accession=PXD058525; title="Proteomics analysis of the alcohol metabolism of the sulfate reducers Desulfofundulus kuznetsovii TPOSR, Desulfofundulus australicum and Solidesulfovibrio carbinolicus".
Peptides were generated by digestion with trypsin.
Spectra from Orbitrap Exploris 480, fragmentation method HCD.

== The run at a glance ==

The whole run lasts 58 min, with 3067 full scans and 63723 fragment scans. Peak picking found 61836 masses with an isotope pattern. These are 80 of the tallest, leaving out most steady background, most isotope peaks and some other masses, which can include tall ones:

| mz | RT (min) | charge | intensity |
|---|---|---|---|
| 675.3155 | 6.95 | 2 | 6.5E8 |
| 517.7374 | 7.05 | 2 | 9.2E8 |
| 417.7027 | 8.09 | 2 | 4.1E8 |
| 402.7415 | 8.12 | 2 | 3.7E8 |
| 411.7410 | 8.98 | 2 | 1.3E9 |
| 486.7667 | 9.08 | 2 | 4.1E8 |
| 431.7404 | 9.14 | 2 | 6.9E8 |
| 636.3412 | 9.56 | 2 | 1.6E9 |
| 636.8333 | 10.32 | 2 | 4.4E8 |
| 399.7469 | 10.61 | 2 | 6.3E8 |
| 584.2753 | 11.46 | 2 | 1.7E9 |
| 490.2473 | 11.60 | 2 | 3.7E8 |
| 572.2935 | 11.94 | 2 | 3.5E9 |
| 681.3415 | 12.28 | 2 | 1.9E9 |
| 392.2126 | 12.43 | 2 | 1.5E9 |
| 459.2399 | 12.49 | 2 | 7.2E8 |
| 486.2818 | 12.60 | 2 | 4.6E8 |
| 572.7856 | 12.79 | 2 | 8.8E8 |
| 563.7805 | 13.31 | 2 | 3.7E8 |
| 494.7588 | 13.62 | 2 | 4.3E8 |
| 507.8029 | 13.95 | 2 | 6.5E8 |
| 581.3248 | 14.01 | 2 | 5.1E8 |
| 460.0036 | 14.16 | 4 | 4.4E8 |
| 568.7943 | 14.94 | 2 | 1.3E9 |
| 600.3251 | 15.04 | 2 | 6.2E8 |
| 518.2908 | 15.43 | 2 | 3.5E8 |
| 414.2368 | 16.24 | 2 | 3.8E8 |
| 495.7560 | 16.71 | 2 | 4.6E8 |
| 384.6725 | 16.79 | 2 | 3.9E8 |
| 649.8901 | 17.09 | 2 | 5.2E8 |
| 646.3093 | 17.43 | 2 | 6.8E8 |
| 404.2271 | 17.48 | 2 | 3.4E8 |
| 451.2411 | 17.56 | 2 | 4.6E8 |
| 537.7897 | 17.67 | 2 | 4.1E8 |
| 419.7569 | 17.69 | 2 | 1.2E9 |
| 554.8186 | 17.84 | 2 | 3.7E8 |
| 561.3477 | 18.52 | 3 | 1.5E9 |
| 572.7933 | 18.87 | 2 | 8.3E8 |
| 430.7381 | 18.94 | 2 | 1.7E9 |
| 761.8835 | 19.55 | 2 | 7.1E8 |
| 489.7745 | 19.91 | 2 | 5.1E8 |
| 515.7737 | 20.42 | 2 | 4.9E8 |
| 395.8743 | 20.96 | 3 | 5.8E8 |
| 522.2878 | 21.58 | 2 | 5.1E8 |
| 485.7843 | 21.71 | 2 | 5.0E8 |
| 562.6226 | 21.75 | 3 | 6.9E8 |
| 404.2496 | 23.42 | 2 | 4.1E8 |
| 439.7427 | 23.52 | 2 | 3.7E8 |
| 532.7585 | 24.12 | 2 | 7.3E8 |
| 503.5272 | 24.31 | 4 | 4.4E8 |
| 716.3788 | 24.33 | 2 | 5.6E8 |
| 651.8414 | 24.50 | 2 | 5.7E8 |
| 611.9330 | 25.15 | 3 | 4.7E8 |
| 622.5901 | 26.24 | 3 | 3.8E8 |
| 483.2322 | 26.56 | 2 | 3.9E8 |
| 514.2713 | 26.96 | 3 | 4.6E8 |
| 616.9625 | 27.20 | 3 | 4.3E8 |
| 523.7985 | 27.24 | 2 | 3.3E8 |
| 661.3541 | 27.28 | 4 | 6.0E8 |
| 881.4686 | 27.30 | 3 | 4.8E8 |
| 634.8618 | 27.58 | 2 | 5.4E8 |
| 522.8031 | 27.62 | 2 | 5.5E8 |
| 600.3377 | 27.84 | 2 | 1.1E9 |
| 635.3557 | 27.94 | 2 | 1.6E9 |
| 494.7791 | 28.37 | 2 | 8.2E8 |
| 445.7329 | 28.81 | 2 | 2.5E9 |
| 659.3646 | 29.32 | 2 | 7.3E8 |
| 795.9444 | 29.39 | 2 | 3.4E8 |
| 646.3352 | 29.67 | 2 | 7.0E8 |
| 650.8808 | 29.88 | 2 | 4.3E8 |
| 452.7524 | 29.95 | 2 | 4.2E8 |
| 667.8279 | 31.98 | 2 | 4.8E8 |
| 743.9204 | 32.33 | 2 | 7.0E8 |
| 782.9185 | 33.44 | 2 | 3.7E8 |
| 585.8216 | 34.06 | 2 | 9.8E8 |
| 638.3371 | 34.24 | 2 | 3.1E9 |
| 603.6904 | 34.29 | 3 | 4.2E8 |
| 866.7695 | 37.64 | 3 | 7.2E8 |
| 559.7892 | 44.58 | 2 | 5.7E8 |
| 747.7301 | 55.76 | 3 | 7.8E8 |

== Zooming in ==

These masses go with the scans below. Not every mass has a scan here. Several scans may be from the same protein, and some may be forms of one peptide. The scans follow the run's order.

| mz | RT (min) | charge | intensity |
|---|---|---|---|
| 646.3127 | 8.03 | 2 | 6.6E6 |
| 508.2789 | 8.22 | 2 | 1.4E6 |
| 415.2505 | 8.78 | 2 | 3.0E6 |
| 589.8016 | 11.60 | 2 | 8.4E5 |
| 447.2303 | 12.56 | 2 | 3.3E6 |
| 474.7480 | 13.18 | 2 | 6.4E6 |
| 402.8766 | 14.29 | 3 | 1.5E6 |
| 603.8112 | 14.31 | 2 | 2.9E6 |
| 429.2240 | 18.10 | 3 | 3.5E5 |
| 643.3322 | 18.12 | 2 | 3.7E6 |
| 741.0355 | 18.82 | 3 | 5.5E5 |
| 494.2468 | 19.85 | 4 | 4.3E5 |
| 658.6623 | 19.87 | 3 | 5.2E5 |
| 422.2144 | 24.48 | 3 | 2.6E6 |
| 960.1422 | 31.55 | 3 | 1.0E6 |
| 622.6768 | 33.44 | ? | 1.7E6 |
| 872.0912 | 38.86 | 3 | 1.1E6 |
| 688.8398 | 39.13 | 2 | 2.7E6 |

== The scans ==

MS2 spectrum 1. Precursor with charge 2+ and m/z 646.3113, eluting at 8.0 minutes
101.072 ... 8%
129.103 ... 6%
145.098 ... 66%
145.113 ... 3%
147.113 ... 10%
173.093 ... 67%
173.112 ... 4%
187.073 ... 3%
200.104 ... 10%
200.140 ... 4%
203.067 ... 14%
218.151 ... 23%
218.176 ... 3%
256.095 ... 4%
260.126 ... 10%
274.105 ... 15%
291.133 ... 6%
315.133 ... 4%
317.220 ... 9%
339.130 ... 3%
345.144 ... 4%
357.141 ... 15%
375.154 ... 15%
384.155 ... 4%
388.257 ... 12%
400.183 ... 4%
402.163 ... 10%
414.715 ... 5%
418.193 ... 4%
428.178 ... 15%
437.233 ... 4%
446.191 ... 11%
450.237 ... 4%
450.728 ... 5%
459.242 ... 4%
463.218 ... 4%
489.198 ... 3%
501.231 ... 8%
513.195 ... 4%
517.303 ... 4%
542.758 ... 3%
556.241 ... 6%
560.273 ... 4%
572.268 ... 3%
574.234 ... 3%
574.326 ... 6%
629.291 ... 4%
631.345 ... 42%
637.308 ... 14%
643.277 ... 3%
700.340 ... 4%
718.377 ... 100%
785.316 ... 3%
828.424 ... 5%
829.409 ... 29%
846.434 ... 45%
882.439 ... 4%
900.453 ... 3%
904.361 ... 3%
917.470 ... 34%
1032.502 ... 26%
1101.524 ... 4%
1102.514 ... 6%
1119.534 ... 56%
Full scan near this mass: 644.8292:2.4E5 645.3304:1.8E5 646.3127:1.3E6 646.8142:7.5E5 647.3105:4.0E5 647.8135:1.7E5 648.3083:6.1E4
Explained peaks: 147.113 -> y1; 218.151 -> y2; 317.220 -> y3; 388.257 -> y4; 517.303 -> y5; 574.326 -> y6; 631.345 -> y7; 718.377 -> y8; 846.434 -> y9; 917.470 -> y10; 459.242 -> y10(2+); 1032.502 -> y11; 1119.534 -> y12; 560.273 -> y12(2+); 173.093 -> b2; 260.126 -> b3; 375.154 -> b4; 446.191 -> b5; 904.361 -> b10; 129.103 -> y1-H2O; 200.140 -> y2-H2O; 828.424 -> y9-H2O; 829.409 -> y9-NH3; 414.715 -> y9-H2O(2+); 900.453 -> y10-NH3; 450.237 -> y10-H2O(2+); 450.728 -> y10-NH3(2+); 1101.524 -> y12-H2O; 1102.514 -> y12-NH3; 357.141 -> b4-H2O; 428.178 -> b5-H2O; 556.241 -> b6-H2O; 643.277 -> b7-H2O; 145.098 -> a2; 418.193 -> a5; 637.308 -> prec-H2O(2+); 187.073 -> int. DA; 200.104 -> int. AQ; 203.067 -> int. SD; 256.095 -> int. ASD-H2O; 274.105 -> int. ASD; 315.133 -> int. DAQ; 345.144 -> int. ASDA; 402.163 -> int. SDAQ; 101.072 -> immonium Q
Sequence: TASDAQSGGEAVAK
Reliability: 0.99
Protein: Methyl-accepting chemotaxis protein (C3Y92_09005, A0A4P6HKB3, Solidesulfovibrio carbinolicus)

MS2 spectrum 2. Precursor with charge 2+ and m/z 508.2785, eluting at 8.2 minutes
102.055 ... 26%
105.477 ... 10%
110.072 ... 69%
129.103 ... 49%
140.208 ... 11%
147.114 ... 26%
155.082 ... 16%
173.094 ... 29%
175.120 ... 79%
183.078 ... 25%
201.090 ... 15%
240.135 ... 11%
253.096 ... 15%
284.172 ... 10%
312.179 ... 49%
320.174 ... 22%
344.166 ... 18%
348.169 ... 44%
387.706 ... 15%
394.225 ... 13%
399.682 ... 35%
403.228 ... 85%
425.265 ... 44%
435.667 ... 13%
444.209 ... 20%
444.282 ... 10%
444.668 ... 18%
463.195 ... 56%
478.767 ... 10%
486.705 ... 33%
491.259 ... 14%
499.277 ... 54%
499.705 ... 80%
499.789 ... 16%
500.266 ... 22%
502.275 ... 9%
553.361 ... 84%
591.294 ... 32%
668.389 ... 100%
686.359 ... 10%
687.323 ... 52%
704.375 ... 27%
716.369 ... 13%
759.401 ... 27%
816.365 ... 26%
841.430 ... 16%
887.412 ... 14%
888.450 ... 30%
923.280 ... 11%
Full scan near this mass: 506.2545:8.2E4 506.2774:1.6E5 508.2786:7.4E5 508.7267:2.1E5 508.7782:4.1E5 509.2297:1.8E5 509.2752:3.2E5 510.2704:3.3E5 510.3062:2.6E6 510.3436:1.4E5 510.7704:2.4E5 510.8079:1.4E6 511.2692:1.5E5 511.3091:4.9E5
Explained peaks: 175.120 -> y1; 312.179 -> y2; 425.265 -> y3; 553.361 -> y4; 668.389 -> y5; 403.228 -> y6(2+); 348.169 -> b3; 463.195 -> b4; 591.294 -> b5; 704.375 -> b6; 841.430 -> b7; 394.225 -> y6-H2O(2+); 686.359 -> b6-H2O; 320.174 -> a3; 499.277 -> prec-H2O(2+); 253.096 -> int. HD; 110.072 -> immonium H
Sequence: (pyro)-QVHDKLHR
Reliability: 0.99
Protein: Methyl-accepting chemotaxis protein (C3Y92_09005, A0A4P6HKB3, Solidesulfovibrio carbinolicus)

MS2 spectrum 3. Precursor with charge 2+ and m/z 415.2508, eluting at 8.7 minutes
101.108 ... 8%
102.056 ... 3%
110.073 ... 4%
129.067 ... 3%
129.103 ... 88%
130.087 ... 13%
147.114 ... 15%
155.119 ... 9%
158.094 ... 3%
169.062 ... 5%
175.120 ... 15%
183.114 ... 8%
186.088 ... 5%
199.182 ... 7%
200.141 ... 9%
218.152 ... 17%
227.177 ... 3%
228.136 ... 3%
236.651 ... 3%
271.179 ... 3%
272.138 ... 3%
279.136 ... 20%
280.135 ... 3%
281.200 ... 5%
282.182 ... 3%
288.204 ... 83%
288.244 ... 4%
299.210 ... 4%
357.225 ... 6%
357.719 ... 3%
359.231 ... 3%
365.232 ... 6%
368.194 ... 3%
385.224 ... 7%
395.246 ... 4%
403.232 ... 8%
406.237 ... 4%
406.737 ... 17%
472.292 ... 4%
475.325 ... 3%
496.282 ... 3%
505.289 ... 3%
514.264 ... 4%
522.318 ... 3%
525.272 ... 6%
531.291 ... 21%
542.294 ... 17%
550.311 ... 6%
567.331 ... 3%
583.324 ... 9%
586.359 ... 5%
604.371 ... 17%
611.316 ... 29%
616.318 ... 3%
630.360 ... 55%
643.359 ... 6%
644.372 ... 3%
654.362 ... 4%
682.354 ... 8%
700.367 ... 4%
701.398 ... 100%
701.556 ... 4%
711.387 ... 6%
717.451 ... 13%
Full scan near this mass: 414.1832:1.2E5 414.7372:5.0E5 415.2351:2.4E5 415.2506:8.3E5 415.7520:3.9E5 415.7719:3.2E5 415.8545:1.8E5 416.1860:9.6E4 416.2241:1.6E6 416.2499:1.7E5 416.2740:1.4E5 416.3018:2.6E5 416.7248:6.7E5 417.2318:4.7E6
Explained peaks: 175.120 -> y1; 288.204 -> y2; 403.232 -> y3; 531.291 -> y4; 630.360 -> y5; 701.398 -> y6; 200.141 -> b2; 299.210 -> b3; 542.294 -> b5; 158.094 -> y1-NH3; 271.179 -> y2-NH3; 385.224 -> y3-H2O; 514.264 -> y4-NH3; 183.114 -> b2-NH3; 281.200 -> b3-H2O; 282.182 -> b3-NH3; 525.272 -> b5-NH3; 101.108 -> a1; 406.737 -> prec-NH3(2+); 228.136 -> int. VQ
Sequence: KAVQDLR
Reliability: 0.99
Protein: Methyl-accepting chemotaxis protein (C3Y92_09005, A0A4P6HKB3, Solidesulfovibrio carbinolicus)

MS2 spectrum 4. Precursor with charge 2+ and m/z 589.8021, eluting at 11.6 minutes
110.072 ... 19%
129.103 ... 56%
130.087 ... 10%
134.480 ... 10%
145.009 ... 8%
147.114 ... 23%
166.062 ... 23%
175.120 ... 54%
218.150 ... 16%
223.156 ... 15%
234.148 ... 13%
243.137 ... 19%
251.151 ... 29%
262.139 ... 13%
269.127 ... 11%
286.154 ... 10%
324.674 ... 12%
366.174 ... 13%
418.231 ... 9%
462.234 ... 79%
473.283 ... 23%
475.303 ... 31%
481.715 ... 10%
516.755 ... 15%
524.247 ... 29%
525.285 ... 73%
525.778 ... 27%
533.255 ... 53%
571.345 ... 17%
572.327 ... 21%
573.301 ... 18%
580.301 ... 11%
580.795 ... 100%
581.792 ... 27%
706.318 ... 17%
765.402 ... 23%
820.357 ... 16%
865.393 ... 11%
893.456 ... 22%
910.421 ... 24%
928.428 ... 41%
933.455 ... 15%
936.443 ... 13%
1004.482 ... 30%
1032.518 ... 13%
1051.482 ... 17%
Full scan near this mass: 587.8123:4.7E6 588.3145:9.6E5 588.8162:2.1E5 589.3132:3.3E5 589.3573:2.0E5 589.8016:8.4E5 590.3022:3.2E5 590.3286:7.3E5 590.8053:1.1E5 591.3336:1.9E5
Explained peaks: 175.120 -> y1; 473.283 -> y4; 765.402 -> y6; 893.456 -> y7; 525.285 -> y8(2+); 286.154 -> b2; 706.318 -> b5; 820.357 -> b6; 933.455 -> b7; 1004.482 -> b8; 1032.518 -> y8-NH3; 516.755 -> y8-NH3(2+); 269.127 -> b2-NH3; 580.795 -> prec-H2O(2+)
Sequence: ERQYENIAR
Reliability: 0.99
Protein: Methyl-accepting chemotaxis protein (C3Y92_09005, A0A4P6HKB3, Solidesulfovibrio carbinolicus)

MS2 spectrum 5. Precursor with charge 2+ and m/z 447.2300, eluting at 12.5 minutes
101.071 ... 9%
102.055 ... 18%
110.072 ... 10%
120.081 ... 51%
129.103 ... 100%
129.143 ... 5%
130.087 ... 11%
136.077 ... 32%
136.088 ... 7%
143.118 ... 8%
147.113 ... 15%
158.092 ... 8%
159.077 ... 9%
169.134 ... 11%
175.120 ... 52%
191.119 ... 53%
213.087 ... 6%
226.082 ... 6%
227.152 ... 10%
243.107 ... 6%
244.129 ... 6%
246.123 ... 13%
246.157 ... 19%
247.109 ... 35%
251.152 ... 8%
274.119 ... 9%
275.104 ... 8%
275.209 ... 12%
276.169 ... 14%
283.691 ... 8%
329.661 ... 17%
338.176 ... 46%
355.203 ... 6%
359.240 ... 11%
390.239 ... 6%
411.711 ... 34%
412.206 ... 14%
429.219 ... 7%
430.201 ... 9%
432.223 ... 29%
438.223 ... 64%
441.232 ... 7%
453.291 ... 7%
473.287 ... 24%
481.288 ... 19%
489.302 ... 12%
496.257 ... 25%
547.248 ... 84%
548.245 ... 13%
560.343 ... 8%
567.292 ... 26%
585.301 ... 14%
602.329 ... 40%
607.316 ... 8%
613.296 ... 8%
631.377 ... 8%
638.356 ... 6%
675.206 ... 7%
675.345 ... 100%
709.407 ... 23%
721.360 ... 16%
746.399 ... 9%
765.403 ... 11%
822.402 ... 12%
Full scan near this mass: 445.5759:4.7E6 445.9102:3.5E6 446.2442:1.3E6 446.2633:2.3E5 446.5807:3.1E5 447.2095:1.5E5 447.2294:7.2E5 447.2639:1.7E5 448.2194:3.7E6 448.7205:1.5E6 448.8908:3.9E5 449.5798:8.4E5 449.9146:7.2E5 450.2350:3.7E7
Against scan 4, the neutral mass is about 285.14 Da lighter. The peaks in common include that scan's y1, y4 and y6.
Explained peaks: 175.120 -> y1; 246.157 -> y2; 359.240 -> y3; 473.287 -> y4; 602.329 -> y5; 765.403 -> y6; 158.092 -> y1-NH3; 585.301 -> y5-NH3; 274.119 -> b2-H2O; 275.104 -> b2-NH3; 101.071 -> a1; 438.223 -> prec-H2O(2+); 102.055 -> immonium E; 136.077 -> immonium Y
Sequence: QYENIAR
Reliability: 0.99
Protein: Methyl-accepting chemotaxis protein (C3Y92_09005, A0A4P6HKB3, Solidesulfovibrio carbinolicus)

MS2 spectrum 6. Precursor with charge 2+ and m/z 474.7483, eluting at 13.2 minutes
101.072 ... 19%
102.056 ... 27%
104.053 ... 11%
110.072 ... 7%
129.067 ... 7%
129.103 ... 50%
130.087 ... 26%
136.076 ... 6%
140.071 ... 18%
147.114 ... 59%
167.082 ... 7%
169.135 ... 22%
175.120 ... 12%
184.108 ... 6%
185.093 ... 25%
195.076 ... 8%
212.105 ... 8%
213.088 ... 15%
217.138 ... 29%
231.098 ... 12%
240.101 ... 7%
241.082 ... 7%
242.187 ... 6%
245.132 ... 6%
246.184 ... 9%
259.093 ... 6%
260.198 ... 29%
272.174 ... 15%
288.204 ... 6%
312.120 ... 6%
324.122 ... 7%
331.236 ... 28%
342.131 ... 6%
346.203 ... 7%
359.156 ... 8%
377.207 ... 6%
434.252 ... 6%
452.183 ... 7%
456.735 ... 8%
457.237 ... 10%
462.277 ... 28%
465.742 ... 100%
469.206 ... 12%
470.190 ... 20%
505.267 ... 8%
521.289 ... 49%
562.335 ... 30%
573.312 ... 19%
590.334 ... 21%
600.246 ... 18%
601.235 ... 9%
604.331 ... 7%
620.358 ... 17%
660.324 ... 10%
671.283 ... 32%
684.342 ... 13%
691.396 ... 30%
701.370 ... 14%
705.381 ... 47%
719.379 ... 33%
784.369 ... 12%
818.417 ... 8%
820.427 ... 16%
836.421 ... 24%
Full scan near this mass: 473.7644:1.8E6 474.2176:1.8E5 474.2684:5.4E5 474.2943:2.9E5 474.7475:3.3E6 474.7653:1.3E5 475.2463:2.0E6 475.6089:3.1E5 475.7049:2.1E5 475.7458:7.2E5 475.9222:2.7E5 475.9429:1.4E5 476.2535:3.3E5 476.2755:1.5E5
Explained peaks: 147.114 -> y1; 260.198 -> y2; 331.236 -> y3; 462.277 -> y4; 590.334 -> y5; 719.379 -> y6; 820.427 -> y7; 359.156 -> b3; 129.103 -> y1-H2O; 130.087 -> y1-NH3; 242.187 -> y2-H2O; 573.312 -> y5-NH3; 701.370 -> y6-H2O; 212.105 -> b2-H2O; 213.088 -> b2-NH3; 342.131 -> b3-NH3; 469.206 -> b4-H2O; 470.190 -> b4-NH3; 600.246 -> b5-H2O; 601.235 -> b5-NH3; 671.283 -> b6-H2O; 784.369 -> b7-H2O; 101.072 -> a1; 465.742 -> prec-H2O(2+); 231.098 -> int. TE; 102.056 -> immonium E; 104.053 -> immonium M
Sequence: QTEQMALK
Reliability: 0.99
Protein: Methyl-accepting chemotaxis protein (C3Y92_09005, A0A4P6HKB3, Solidesulfovibrio carbinolicus)
Probable second peptide in the scan: IMTVQTEK, charge 2, m/z 475.26; its peaks: 245.132 -> b2; 377.207 -> y3; 505.267 -> y4; 604.331 -> y5; 705.381 -> y6; 836.421 -> y7

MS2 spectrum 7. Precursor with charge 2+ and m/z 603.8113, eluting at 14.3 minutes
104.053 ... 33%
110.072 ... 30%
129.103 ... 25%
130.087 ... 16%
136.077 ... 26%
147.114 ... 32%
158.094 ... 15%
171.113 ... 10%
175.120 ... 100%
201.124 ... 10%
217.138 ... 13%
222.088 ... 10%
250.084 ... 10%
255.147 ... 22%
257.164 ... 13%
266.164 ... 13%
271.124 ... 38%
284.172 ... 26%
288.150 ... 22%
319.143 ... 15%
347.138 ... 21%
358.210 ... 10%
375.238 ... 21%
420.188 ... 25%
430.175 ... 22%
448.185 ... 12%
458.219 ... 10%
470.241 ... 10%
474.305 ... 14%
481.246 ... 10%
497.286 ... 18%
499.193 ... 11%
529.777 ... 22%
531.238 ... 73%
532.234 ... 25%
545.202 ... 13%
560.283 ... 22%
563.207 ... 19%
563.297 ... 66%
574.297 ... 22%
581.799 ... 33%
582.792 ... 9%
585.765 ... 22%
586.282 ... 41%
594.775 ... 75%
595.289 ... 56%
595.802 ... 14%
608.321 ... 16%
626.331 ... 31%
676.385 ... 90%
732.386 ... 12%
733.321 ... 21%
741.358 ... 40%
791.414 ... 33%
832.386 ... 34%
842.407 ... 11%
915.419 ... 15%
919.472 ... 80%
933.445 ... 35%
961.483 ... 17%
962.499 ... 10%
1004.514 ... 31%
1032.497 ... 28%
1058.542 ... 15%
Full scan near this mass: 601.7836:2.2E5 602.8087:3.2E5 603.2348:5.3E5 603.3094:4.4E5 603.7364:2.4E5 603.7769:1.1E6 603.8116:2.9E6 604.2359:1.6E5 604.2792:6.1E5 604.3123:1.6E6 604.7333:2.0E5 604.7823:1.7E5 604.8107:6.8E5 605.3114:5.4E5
Explained peaks: 175.120 -> y1; 375.238 -> y3; 474.305 -> y4; 676.385 -> y6; 791.414 -> y7; 919.472 -> y8; 288.150 -> b2; 531.238 -> b4; 733.321 -> b6; 832.386 -> b7; 1032.497 -> b9; 158.094 -> y1-NH3; 257.164 -> y2-NH3; 358.210 -> y3-NH3; 1058.542 -> y9-NH3; 529.777 -> y9-NH3(2+); 271.124 -> b2-NH3; 915.419 -> b8-H2O; 458.219 -> b8-H2O(2+); 1004.514 -> a9; 201.124 -> int. VT; 104.053 -> immonium M
Sequence: MRQDAMVTVR
Reliability: 0.99
Protein: Methyl-accepting chemotaxis protein (C3Y92_09005, A0A4P6HKB3, Solidesulfovibrio carbinolicus)

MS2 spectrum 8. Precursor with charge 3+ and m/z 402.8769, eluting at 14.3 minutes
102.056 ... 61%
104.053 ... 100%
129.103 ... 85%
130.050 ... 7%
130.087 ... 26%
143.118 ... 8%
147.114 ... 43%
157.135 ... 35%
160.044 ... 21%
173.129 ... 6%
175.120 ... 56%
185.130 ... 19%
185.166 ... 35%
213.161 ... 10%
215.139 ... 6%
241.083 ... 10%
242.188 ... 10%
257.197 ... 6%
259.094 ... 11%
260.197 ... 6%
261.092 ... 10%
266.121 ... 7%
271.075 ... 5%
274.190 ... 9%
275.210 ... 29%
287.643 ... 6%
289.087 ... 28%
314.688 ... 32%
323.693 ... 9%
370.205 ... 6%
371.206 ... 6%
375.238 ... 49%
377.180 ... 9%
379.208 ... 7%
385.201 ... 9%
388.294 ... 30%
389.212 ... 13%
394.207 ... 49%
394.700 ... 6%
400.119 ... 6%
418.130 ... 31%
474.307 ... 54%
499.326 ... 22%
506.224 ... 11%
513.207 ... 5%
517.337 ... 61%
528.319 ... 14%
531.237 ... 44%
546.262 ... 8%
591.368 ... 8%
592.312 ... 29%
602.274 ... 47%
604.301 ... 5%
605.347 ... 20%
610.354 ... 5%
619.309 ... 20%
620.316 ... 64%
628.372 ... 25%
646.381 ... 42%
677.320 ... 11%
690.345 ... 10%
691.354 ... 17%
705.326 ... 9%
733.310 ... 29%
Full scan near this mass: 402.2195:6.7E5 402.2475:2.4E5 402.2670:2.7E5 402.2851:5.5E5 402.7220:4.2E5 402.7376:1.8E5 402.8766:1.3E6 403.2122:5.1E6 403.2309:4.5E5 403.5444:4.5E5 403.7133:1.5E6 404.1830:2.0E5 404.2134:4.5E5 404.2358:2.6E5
Same neutral mass as scan 7, at another charge and at about the same time. Shared peaks include that scan's b4, b6, y1, y3 and y4.
Explained peaks: 175.120 -> y1; 274.190 -> y2; 375.238 -> y3; 474.307 -> y4; 605.347 -> y5; 531.237 -> b4; 266.121 -> b4(2+); 602.274 -> b5; 733.310 -> b6; 104.053 -> immonium M
Sequence: MRQDAMVTVR
Reliability: 0.99
Protein: Methyl-accepting chemotaxis protein (C3Y92_09005, A0A4P6HKB3, Solidesulfovibrio carbinolicus)

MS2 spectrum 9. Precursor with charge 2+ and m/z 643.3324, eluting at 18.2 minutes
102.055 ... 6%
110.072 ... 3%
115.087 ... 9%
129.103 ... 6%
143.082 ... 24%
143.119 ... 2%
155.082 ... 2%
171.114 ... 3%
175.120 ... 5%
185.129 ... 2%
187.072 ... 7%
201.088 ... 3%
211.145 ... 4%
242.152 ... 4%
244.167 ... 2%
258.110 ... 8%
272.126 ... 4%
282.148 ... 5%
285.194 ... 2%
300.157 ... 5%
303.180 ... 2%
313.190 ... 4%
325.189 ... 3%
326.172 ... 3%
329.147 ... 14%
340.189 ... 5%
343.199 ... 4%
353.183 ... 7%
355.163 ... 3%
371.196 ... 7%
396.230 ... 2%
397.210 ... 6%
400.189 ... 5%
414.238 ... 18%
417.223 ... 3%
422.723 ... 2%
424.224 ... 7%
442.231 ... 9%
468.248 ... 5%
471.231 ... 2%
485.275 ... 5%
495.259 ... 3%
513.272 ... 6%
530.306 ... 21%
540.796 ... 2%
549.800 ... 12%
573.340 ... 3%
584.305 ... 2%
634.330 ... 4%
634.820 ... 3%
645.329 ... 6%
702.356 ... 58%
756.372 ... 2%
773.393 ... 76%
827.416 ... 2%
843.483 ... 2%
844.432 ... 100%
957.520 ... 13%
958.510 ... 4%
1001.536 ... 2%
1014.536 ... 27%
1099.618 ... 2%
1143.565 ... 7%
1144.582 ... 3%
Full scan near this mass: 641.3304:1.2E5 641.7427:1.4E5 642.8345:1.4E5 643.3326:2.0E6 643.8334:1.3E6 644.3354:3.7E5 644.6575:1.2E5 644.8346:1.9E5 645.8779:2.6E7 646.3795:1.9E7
Explained peaks: 175.120 -> y1; 303.180 -> y2; 417.223 -> y3; 530.306 -> y4; 645.329 -> y5; 702.356 -> y6; 773.393 -> y7; 844.432 -> y8; 422.723 -> y8(2+); 957.520 -> y9; 1014.536 -> y10; 143.082 -> b2; 272.126 -> b3; 329.147 -> b4; 442.231 -> b5; 513.272 -> b6; 584.305 -> b7; 756.372 -> y7-NH3; 424.224 -> b5-H2O; 495.259 -> b6-H2O; 115.087 -> a2; 414.238 -> a5; 485.275 -> a6; 634.330 -> prec-H2O(2+); 634.820 -> prec-NH3(2+); 143.119 -> int. GL-CO; 171.114 -> int. GL; 185.129 -> int. LA; 187.072 -> int. EG; 201.088 -> int. AE; 242.152 -> int. GLA; 258.110 -> int. AEG; 282.148 -> int. EGL-H2O; 300.157 -> int. EGL; 313.190 -> int. GLAA; 371.196 -> int. AEGL; 102.055 -> immonium E
Sequence: AAEGLAAGDLNQR
Reliability: 0.99
Protein: Methyl-accepting chemotaxis protein (C3Y92_09005, A0A4P6HKB3, Solidesulfovibrio carbinolicus)

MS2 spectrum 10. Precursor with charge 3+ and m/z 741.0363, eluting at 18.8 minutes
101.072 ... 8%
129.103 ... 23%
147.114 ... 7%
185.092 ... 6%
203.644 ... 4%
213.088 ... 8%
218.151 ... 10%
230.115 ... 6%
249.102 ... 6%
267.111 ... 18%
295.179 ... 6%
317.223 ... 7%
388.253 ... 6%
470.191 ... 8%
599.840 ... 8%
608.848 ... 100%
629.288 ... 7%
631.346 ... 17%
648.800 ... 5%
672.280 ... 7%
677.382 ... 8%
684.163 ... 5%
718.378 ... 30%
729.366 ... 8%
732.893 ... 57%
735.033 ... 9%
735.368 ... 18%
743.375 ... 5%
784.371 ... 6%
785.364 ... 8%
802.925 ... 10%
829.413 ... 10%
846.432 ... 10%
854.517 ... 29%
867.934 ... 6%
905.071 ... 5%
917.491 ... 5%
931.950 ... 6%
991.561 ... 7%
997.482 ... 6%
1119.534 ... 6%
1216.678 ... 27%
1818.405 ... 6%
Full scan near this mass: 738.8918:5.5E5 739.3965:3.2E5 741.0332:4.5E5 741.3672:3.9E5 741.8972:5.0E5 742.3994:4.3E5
Against scan 1, this peptide measures about 929.48 Da heavier. Recurring here: scan 1's y2, y3, y4, y7, y8, y9, y10 and y12.
Explained peaks: 147.114 -> y1; 218.151 -> y2; 317.223 -> y3; 388.253 -> y4; 631.346 -> y7; 718.378 -> y8; 846.432 -> y9; 917.491 -> y10; 1119.534 -> y12; 867.934 -> y18(2+); 931.950 -> y19(2+); 230.115 -> b2; 129.103 -> y1-H2O; 829.413 -> y9-NH3; 213.088 -> b2-NH3; 470.191 -> b4-NH3; 672.280 -> b6-NH3; 784.371 -> b7-H2O; 785.364 -> b7-NH3; 101.072 -> a1; 735.033 -> prec-H2O(3+); 735.368 -> prec-NH3(3+)
Sequence: QTEQMALKTASDAQSGGEAVAK
Reliability: 0.99
Protein: Methyl-accepting chemotaxis protein (C3Y92_09005, A0A4P6HKB3, Solidesulfovibrio carbinolicus)

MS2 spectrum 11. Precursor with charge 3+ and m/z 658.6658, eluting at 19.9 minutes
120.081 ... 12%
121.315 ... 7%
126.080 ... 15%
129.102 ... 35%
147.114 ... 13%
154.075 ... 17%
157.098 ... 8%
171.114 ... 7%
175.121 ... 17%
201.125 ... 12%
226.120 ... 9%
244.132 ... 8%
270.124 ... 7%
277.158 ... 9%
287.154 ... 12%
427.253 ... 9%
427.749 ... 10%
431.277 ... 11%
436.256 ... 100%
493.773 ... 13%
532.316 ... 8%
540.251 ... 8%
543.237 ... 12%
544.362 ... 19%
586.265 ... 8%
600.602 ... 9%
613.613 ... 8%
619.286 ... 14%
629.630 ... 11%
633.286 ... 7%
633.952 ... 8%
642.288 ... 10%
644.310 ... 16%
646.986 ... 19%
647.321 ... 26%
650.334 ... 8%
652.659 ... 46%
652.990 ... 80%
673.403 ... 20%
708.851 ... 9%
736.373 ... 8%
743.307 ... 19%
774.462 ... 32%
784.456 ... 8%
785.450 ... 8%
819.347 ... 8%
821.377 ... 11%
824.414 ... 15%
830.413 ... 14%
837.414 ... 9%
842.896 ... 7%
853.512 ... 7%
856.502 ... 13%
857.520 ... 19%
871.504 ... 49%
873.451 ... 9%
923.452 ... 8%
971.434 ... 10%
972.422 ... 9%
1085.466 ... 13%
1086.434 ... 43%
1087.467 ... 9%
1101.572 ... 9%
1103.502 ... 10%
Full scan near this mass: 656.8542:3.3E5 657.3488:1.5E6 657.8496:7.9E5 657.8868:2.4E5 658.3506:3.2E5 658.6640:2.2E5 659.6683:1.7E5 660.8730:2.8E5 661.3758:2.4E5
Explained peaks: 147.114 -> y1; 431.277 -> y3; 544.362 -> y4; 673.403 -> y5; 774.462 -> y6; 871.504 -> y7; 436.256 -> y7(2+); 493.773 -> y8(2+); 1101.572 -> y9; 708.851 -> y12(2+); 830.413 -> y14(2+); 923.452 -> y15(2+); 129.102 -> y1-H2O; 427.253 -> y7-H2O(2+); 427.749 -> y7-NH3(2+); 540.251 -> b4-H2O; 743.307 -> b6-NH3; 971.434 -> b8-NH3; 1085.466 -> b9-H2O; 1086.434 -> b9-NH3; 543.237 -> b9-H2O(2+); 642.288 -> b11-H2O(2+); 287.154 -> a2; 652.659 -> prec-H2O(3+); 652.990 -> prec-NH3(3+); 244.132 -> int. DK
Sequence: QWDKSDIDDPTEIRQK
Reliability: 0.90
Protein: Methyl-accepting chemotaxis protein (C3Y92_09005, A0A4P6HKB3, Solidesulfovibrio carbinolicus)

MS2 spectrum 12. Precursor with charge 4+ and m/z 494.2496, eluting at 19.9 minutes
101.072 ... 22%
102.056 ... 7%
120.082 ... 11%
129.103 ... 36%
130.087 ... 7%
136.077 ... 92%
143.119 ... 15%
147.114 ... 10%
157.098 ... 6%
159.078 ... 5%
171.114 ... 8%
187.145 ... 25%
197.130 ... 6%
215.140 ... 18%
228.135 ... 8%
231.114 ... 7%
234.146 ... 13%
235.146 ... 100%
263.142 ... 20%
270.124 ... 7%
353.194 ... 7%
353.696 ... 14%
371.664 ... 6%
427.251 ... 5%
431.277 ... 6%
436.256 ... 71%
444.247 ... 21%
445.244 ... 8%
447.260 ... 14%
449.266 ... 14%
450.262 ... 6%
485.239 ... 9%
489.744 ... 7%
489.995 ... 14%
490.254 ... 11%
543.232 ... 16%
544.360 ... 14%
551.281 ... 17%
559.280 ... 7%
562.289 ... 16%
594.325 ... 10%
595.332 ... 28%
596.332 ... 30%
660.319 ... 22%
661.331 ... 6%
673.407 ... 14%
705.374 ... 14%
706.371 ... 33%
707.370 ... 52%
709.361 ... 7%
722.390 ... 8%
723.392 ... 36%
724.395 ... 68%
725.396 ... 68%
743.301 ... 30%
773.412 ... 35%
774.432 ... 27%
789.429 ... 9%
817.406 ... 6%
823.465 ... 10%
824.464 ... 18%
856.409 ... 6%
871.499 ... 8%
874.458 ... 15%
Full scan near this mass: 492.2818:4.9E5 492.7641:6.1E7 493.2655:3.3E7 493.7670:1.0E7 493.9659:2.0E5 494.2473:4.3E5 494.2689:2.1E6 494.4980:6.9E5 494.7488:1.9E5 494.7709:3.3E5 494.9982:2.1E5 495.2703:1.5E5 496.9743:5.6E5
Same neutral mass as scan 11, in a different charge state and at about the same time. Shared peaks include scan 11's y1, y3, y4, y5, y7 and y7(2+).
Explained peaks: 147.114 -> y1; 431.277 -> y3; 544.360 -> y4; 673.407 -> y5; 774.432 -> y6; 871.499 -> y7; 436.256 -> y7(2+); 551.281 -> y9(2+); 129.103 -> y1-H2O; 130.087 -> y1-NH3; 427.251 -> y7-H2O(2+); 743.301 -> b6-NH3; 371.664 -> b6-H2O(2+); 543.232 -> b9-H2O(2+); 101.072 -> a1; 489.744 -> prec-H2O(4+); 489.995 -> prec-NH3(4+); 444.247 -> int. KSDI; 725.396 -> int. PTEIRQ; 102.056 -> immonium E
Sequence: QWDKSDIDDPTEIRQK
Reliability: 0.90
Protein: Methyl-accepting chemotaxis protein (C3Y92_09005, A0A4P6HKB3, Solidesulfovibrio carbinolicus)

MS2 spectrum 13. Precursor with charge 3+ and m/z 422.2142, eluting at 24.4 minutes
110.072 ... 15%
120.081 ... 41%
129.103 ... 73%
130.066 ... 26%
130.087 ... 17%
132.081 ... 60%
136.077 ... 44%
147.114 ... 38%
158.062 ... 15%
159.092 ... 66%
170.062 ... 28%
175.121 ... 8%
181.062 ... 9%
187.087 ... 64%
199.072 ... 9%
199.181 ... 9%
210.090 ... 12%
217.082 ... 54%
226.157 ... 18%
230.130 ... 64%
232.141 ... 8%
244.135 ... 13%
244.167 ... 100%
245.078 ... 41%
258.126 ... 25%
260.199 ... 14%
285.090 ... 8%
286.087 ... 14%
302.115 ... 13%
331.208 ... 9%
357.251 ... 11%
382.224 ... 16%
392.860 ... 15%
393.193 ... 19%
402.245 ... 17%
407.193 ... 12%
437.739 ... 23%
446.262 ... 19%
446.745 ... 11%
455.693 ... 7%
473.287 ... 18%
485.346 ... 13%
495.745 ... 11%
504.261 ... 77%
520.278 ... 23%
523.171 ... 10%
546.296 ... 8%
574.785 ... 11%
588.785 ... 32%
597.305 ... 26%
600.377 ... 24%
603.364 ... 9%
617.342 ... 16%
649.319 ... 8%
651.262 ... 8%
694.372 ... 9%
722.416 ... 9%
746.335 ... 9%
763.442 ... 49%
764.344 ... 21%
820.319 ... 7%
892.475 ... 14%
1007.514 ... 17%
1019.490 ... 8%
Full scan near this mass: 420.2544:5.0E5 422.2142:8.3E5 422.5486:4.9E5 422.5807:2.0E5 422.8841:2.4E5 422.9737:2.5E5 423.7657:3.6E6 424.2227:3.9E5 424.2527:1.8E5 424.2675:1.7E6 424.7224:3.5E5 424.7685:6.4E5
Explained peaks: 147.114 -> y1; 244.167 -> y2; 357.251 -> y3; 485.346 -> y4; 600.377 -> y5; 763.442 -> y6; 382.224 -> y6(2+); 892.475 -> y7; 446.745 -> y7(2+); 1007.514 -> y8; 504.261 -> y8(2+); 597.305 -> y9(2+); 258.126 -> b2; 129.103 -> y1-H2O; 130.087 -> y1-NH3; 226.157 -> y2-H2O; 437.739 -> y7-H2O(2+); 495.745 -> y8-NH3(2+); 588.785 -> y9-NH3(2+); 230.130 -> a2; 217.082 -> int. DE-CO; 245.078 -> int. DE; 302.115 -> int. WD; 407.193 -> int. YDK; 520.278 -> int. YDKL; 523.171 -> int. DEYD; 136.077 -> immonium Y; 159.092 -> immonium W
Sequence: AWDEYDKLPK
Reliability: 0.99
Protein: Methyl-accepting chemotaxis protein (C3Y92_09005, A0A4P6HKB3, Solidesulfovibrio carbinolicus)

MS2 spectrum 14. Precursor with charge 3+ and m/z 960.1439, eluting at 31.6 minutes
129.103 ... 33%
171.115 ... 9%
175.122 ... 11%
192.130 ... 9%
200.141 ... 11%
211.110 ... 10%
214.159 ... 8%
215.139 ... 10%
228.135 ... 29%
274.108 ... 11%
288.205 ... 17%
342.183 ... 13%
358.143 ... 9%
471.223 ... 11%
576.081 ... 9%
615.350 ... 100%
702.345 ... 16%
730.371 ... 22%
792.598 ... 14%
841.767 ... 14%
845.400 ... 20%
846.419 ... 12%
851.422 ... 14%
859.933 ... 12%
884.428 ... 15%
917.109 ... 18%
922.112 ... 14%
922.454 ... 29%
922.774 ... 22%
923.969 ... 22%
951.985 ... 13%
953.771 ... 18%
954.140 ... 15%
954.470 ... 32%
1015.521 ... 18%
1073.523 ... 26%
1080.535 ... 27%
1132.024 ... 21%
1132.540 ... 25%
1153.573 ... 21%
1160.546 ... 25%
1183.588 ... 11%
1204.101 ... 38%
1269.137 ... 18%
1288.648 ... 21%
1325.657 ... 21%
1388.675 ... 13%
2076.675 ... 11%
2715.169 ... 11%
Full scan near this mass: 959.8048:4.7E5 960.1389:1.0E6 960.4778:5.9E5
Explained peaks: 175.122 -> y1; 288.205 -> y2; 615.350 -> y5; 730.371 -> y6; 845.400 -> y7; 1073.523 -> y9; 1160.546 -> y10; 702.345 -> y12(2+); 1015.521 -> y17(2+); 1153.573 -> y19(2+); 1204.101 -> y20(2+); 1325.657 -> y22(2+); 922.112 -> y23(3+); 228.135 -> b2; 342.183 -> b3; 471.223 -> b4; 1288.648 -> b11; 1132.024 -> b19(2+); 211.110 -> b2-NH3; 200.141 -> a2; 954.140 -> prec-NH3(3+); 922.454 -> y23(3+) isotope; 954.470 -> prec-NH3(3+) isotope
Sequence: INNETFELAKQWDKSDIDDPTEIR picked at isotope +1
Reliability: 0.99
Protein: Methyl-accepting chemotaxis protein (C3Y92_09005, A0A4P6HKB3, Solidesulfovibrio carbinolicus)

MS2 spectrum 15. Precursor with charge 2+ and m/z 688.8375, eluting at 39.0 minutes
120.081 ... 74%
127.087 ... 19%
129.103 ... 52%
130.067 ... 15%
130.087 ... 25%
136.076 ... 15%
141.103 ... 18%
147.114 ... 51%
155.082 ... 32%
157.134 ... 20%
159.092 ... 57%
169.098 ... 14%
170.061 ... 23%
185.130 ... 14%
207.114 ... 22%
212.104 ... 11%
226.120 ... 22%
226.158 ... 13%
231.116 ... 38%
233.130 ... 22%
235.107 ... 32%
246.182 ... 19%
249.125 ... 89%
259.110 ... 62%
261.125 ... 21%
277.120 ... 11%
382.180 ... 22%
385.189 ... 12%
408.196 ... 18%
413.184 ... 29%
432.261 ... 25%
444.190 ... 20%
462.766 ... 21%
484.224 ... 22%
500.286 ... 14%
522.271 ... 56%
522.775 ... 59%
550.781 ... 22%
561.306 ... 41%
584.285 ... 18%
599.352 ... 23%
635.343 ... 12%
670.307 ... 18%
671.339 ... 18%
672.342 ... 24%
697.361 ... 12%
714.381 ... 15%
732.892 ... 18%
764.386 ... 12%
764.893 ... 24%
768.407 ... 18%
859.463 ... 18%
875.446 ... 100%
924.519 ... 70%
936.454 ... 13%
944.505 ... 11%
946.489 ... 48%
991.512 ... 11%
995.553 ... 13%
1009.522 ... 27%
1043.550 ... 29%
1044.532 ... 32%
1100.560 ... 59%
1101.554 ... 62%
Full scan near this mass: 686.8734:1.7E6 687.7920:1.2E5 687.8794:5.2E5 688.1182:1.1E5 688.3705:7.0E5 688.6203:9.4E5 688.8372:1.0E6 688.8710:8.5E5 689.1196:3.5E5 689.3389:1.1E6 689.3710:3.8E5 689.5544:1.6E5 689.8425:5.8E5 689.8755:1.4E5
Explained peaks: 147.114 -> y1; 246.182 -> y2; 432.261 -> y3; 561.306 -> y4; 875.446 -> y6; 946.489 -> y7; 522.271 -> y8(2+); 1100.560 -> y9; 550.781 -> y9(2+); 277.120 -> b2; 129.103 -> y1-H2O; 130.087 -> y1-NH3; 672.342 -> y5-NH3; 259.110 -> b2-H2O; 413.184 -> b4-H2O; 484.224 -> b5-H2O; 670.307 -> b6-H2O; 249.125 -> a2; 127.087 -> int. GP-CO; 141.103 -> int. PA-CO; 155.082 -> int. GP; 169.098 -> int. PA; 226.120 -> int. GPA; 444.190 -> int. WQE; 120.081 -> immonium F; 159.092 -> immonium W; 522.775 -> y8(2+) isotope; 1101.554 -> y9 isotope
Sequence: EFGPAWQEWVK
Reliability: 0.99
Protein: Methyl-accepting chemotaxis protein (C3Y92_09005, A0A4P6HKB3, Solidesulfovibrio carbinolicus)

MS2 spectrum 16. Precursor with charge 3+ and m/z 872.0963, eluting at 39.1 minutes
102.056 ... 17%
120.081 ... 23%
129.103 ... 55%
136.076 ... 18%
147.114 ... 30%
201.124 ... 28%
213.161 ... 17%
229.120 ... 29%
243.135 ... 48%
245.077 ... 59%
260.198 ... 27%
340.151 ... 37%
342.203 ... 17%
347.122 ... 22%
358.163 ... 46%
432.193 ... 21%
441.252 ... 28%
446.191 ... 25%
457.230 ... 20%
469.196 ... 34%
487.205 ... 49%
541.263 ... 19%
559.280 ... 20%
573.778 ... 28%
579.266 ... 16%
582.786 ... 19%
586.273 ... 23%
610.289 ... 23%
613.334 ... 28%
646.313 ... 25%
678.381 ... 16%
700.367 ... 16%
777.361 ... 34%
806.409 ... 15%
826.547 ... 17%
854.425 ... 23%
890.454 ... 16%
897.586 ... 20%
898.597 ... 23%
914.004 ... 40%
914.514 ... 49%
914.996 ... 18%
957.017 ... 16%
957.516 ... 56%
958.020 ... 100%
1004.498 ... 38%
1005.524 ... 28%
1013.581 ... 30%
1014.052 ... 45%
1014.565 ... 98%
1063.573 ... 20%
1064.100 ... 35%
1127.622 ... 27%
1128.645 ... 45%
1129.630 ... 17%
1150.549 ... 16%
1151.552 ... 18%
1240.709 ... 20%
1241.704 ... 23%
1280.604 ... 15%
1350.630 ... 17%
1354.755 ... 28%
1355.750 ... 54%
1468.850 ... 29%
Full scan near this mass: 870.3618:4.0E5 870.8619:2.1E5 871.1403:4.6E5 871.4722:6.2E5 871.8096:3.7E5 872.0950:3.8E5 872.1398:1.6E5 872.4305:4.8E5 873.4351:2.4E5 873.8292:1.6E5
Explained peaks: 646.313 -> y6; 777.361 -> y7; 890.454 -> y8; 1004.498 -> y9; 1151.552 -> y10; 1350.630 -> y12; 610.289 -> b5; 806.409 -> b7; 582.786 -> b10(2+); 573.778 -> b10-H2O(2+); 102.056 -> immonium E; 120.081 -> immonium F
Sequence: TEIHEPVEQTVAQFNLMADEVGR picked at isotope +1
Reliability: 0.60
Alternative assignments: TEIHEPVEQTVAQ(deam)FNLMADEVGR [0.30]
The 1 Da shift has two readings: isotope or deamidation.
Protein: Methyl-accepting chemotaxis protein (C3Y92_09005, A0A4P6HKB3, Solidesulfovibrio carbinolicus)

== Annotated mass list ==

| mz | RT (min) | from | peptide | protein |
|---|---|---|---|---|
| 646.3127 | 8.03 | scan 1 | TASDAQSGGEAVAK | Methyl-accepting chemotaxis protein (A0A4P6HKB3) |
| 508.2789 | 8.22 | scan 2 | (pyro)-QVHDKLHR | Methyl-accepting chemotaxis protein (A0A4P6HKB3) |
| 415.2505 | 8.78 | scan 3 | KAVQDLR | Methyl-accepting chemotaxis protein (A0A4P6HKB3) |
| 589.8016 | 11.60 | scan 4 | ERQYENIAR | Methyl-accepting chemotaxis protein (A0A4P6HKB3) |
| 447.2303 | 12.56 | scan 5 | QYENIAR | Methyl-accepting chemotaxis protein (A0A4P6HKB3) |
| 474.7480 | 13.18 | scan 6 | QTEQMALK | Methyl-accepting chemotaxis protein (A0A4P6HKB3) |
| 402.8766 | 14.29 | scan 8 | MRQDAMVTVR | Methyl-accepting chemotaxis protein (A0A4P6HKB3) |
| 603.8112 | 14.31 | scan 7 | MRQDAMVTVR | Methyl-accepting chemotaxis protein (A0A4P6HKB3) |
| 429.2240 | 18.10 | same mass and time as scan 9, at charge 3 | AAEGLAAGDLNQR | Methyl-accepting chemotaxis protein (A0A4P6HKB3) |
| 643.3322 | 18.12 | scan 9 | AAEGLAAGDLNQR | Methyl-accepting chemotaxis protein (A0A4P6HKB3) |
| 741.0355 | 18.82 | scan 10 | QTEQMALKTASDAQSGGEAVAK | Methyl-accepting chemotaxis protein (A0A4P6HKB3) |
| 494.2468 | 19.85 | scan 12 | QWDKSDIDDPTEIRQK | Methyl-accepting chemotaxis protein (A0A4P6HKB3) |
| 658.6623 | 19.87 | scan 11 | QWDKSDIDDPTEIRQK | Methyl-accepting chemotaxis protein (A0A4P6HKB3) |
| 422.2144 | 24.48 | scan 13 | AWDEYDKLPK | Methyl-accepting chemotaxis protein (A0A4P6HKB3) |
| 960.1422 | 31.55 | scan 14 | INNETFELAKQWDKSDIDDPTEIR picked at isotope +1 | Methyl-accepting chemotaxis protein (A0A4P6HKB3) |
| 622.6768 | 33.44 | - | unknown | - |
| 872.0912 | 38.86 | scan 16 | TEIHEPVEQTVAQFNLMADEVGR picked at isotope +1 (uncertain) | Methyl-accepting chemotaxis protein (A0A4P6HKB3) |
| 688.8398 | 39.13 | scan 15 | EFGPAWQEWVK | Methyl-accepting chemotaxis protein (A0A4P6HKB3) |

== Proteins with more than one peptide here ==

- Scans 1, 2, 3, 4, 5, 6, 7, 8, 9, 10, 11, 12, 13, 14, 15 and 16: 14 peptides of Methyl-accepting chemotaxis protein (C3Y92_09005, A0A4P6HKB3, Solidesulfovibrio carbinolicus). These scans cover residues 81-89, 97-106, 116-152, 206-220, 244-266, 274-283, 354-366 and 451-472 of its 681 residues.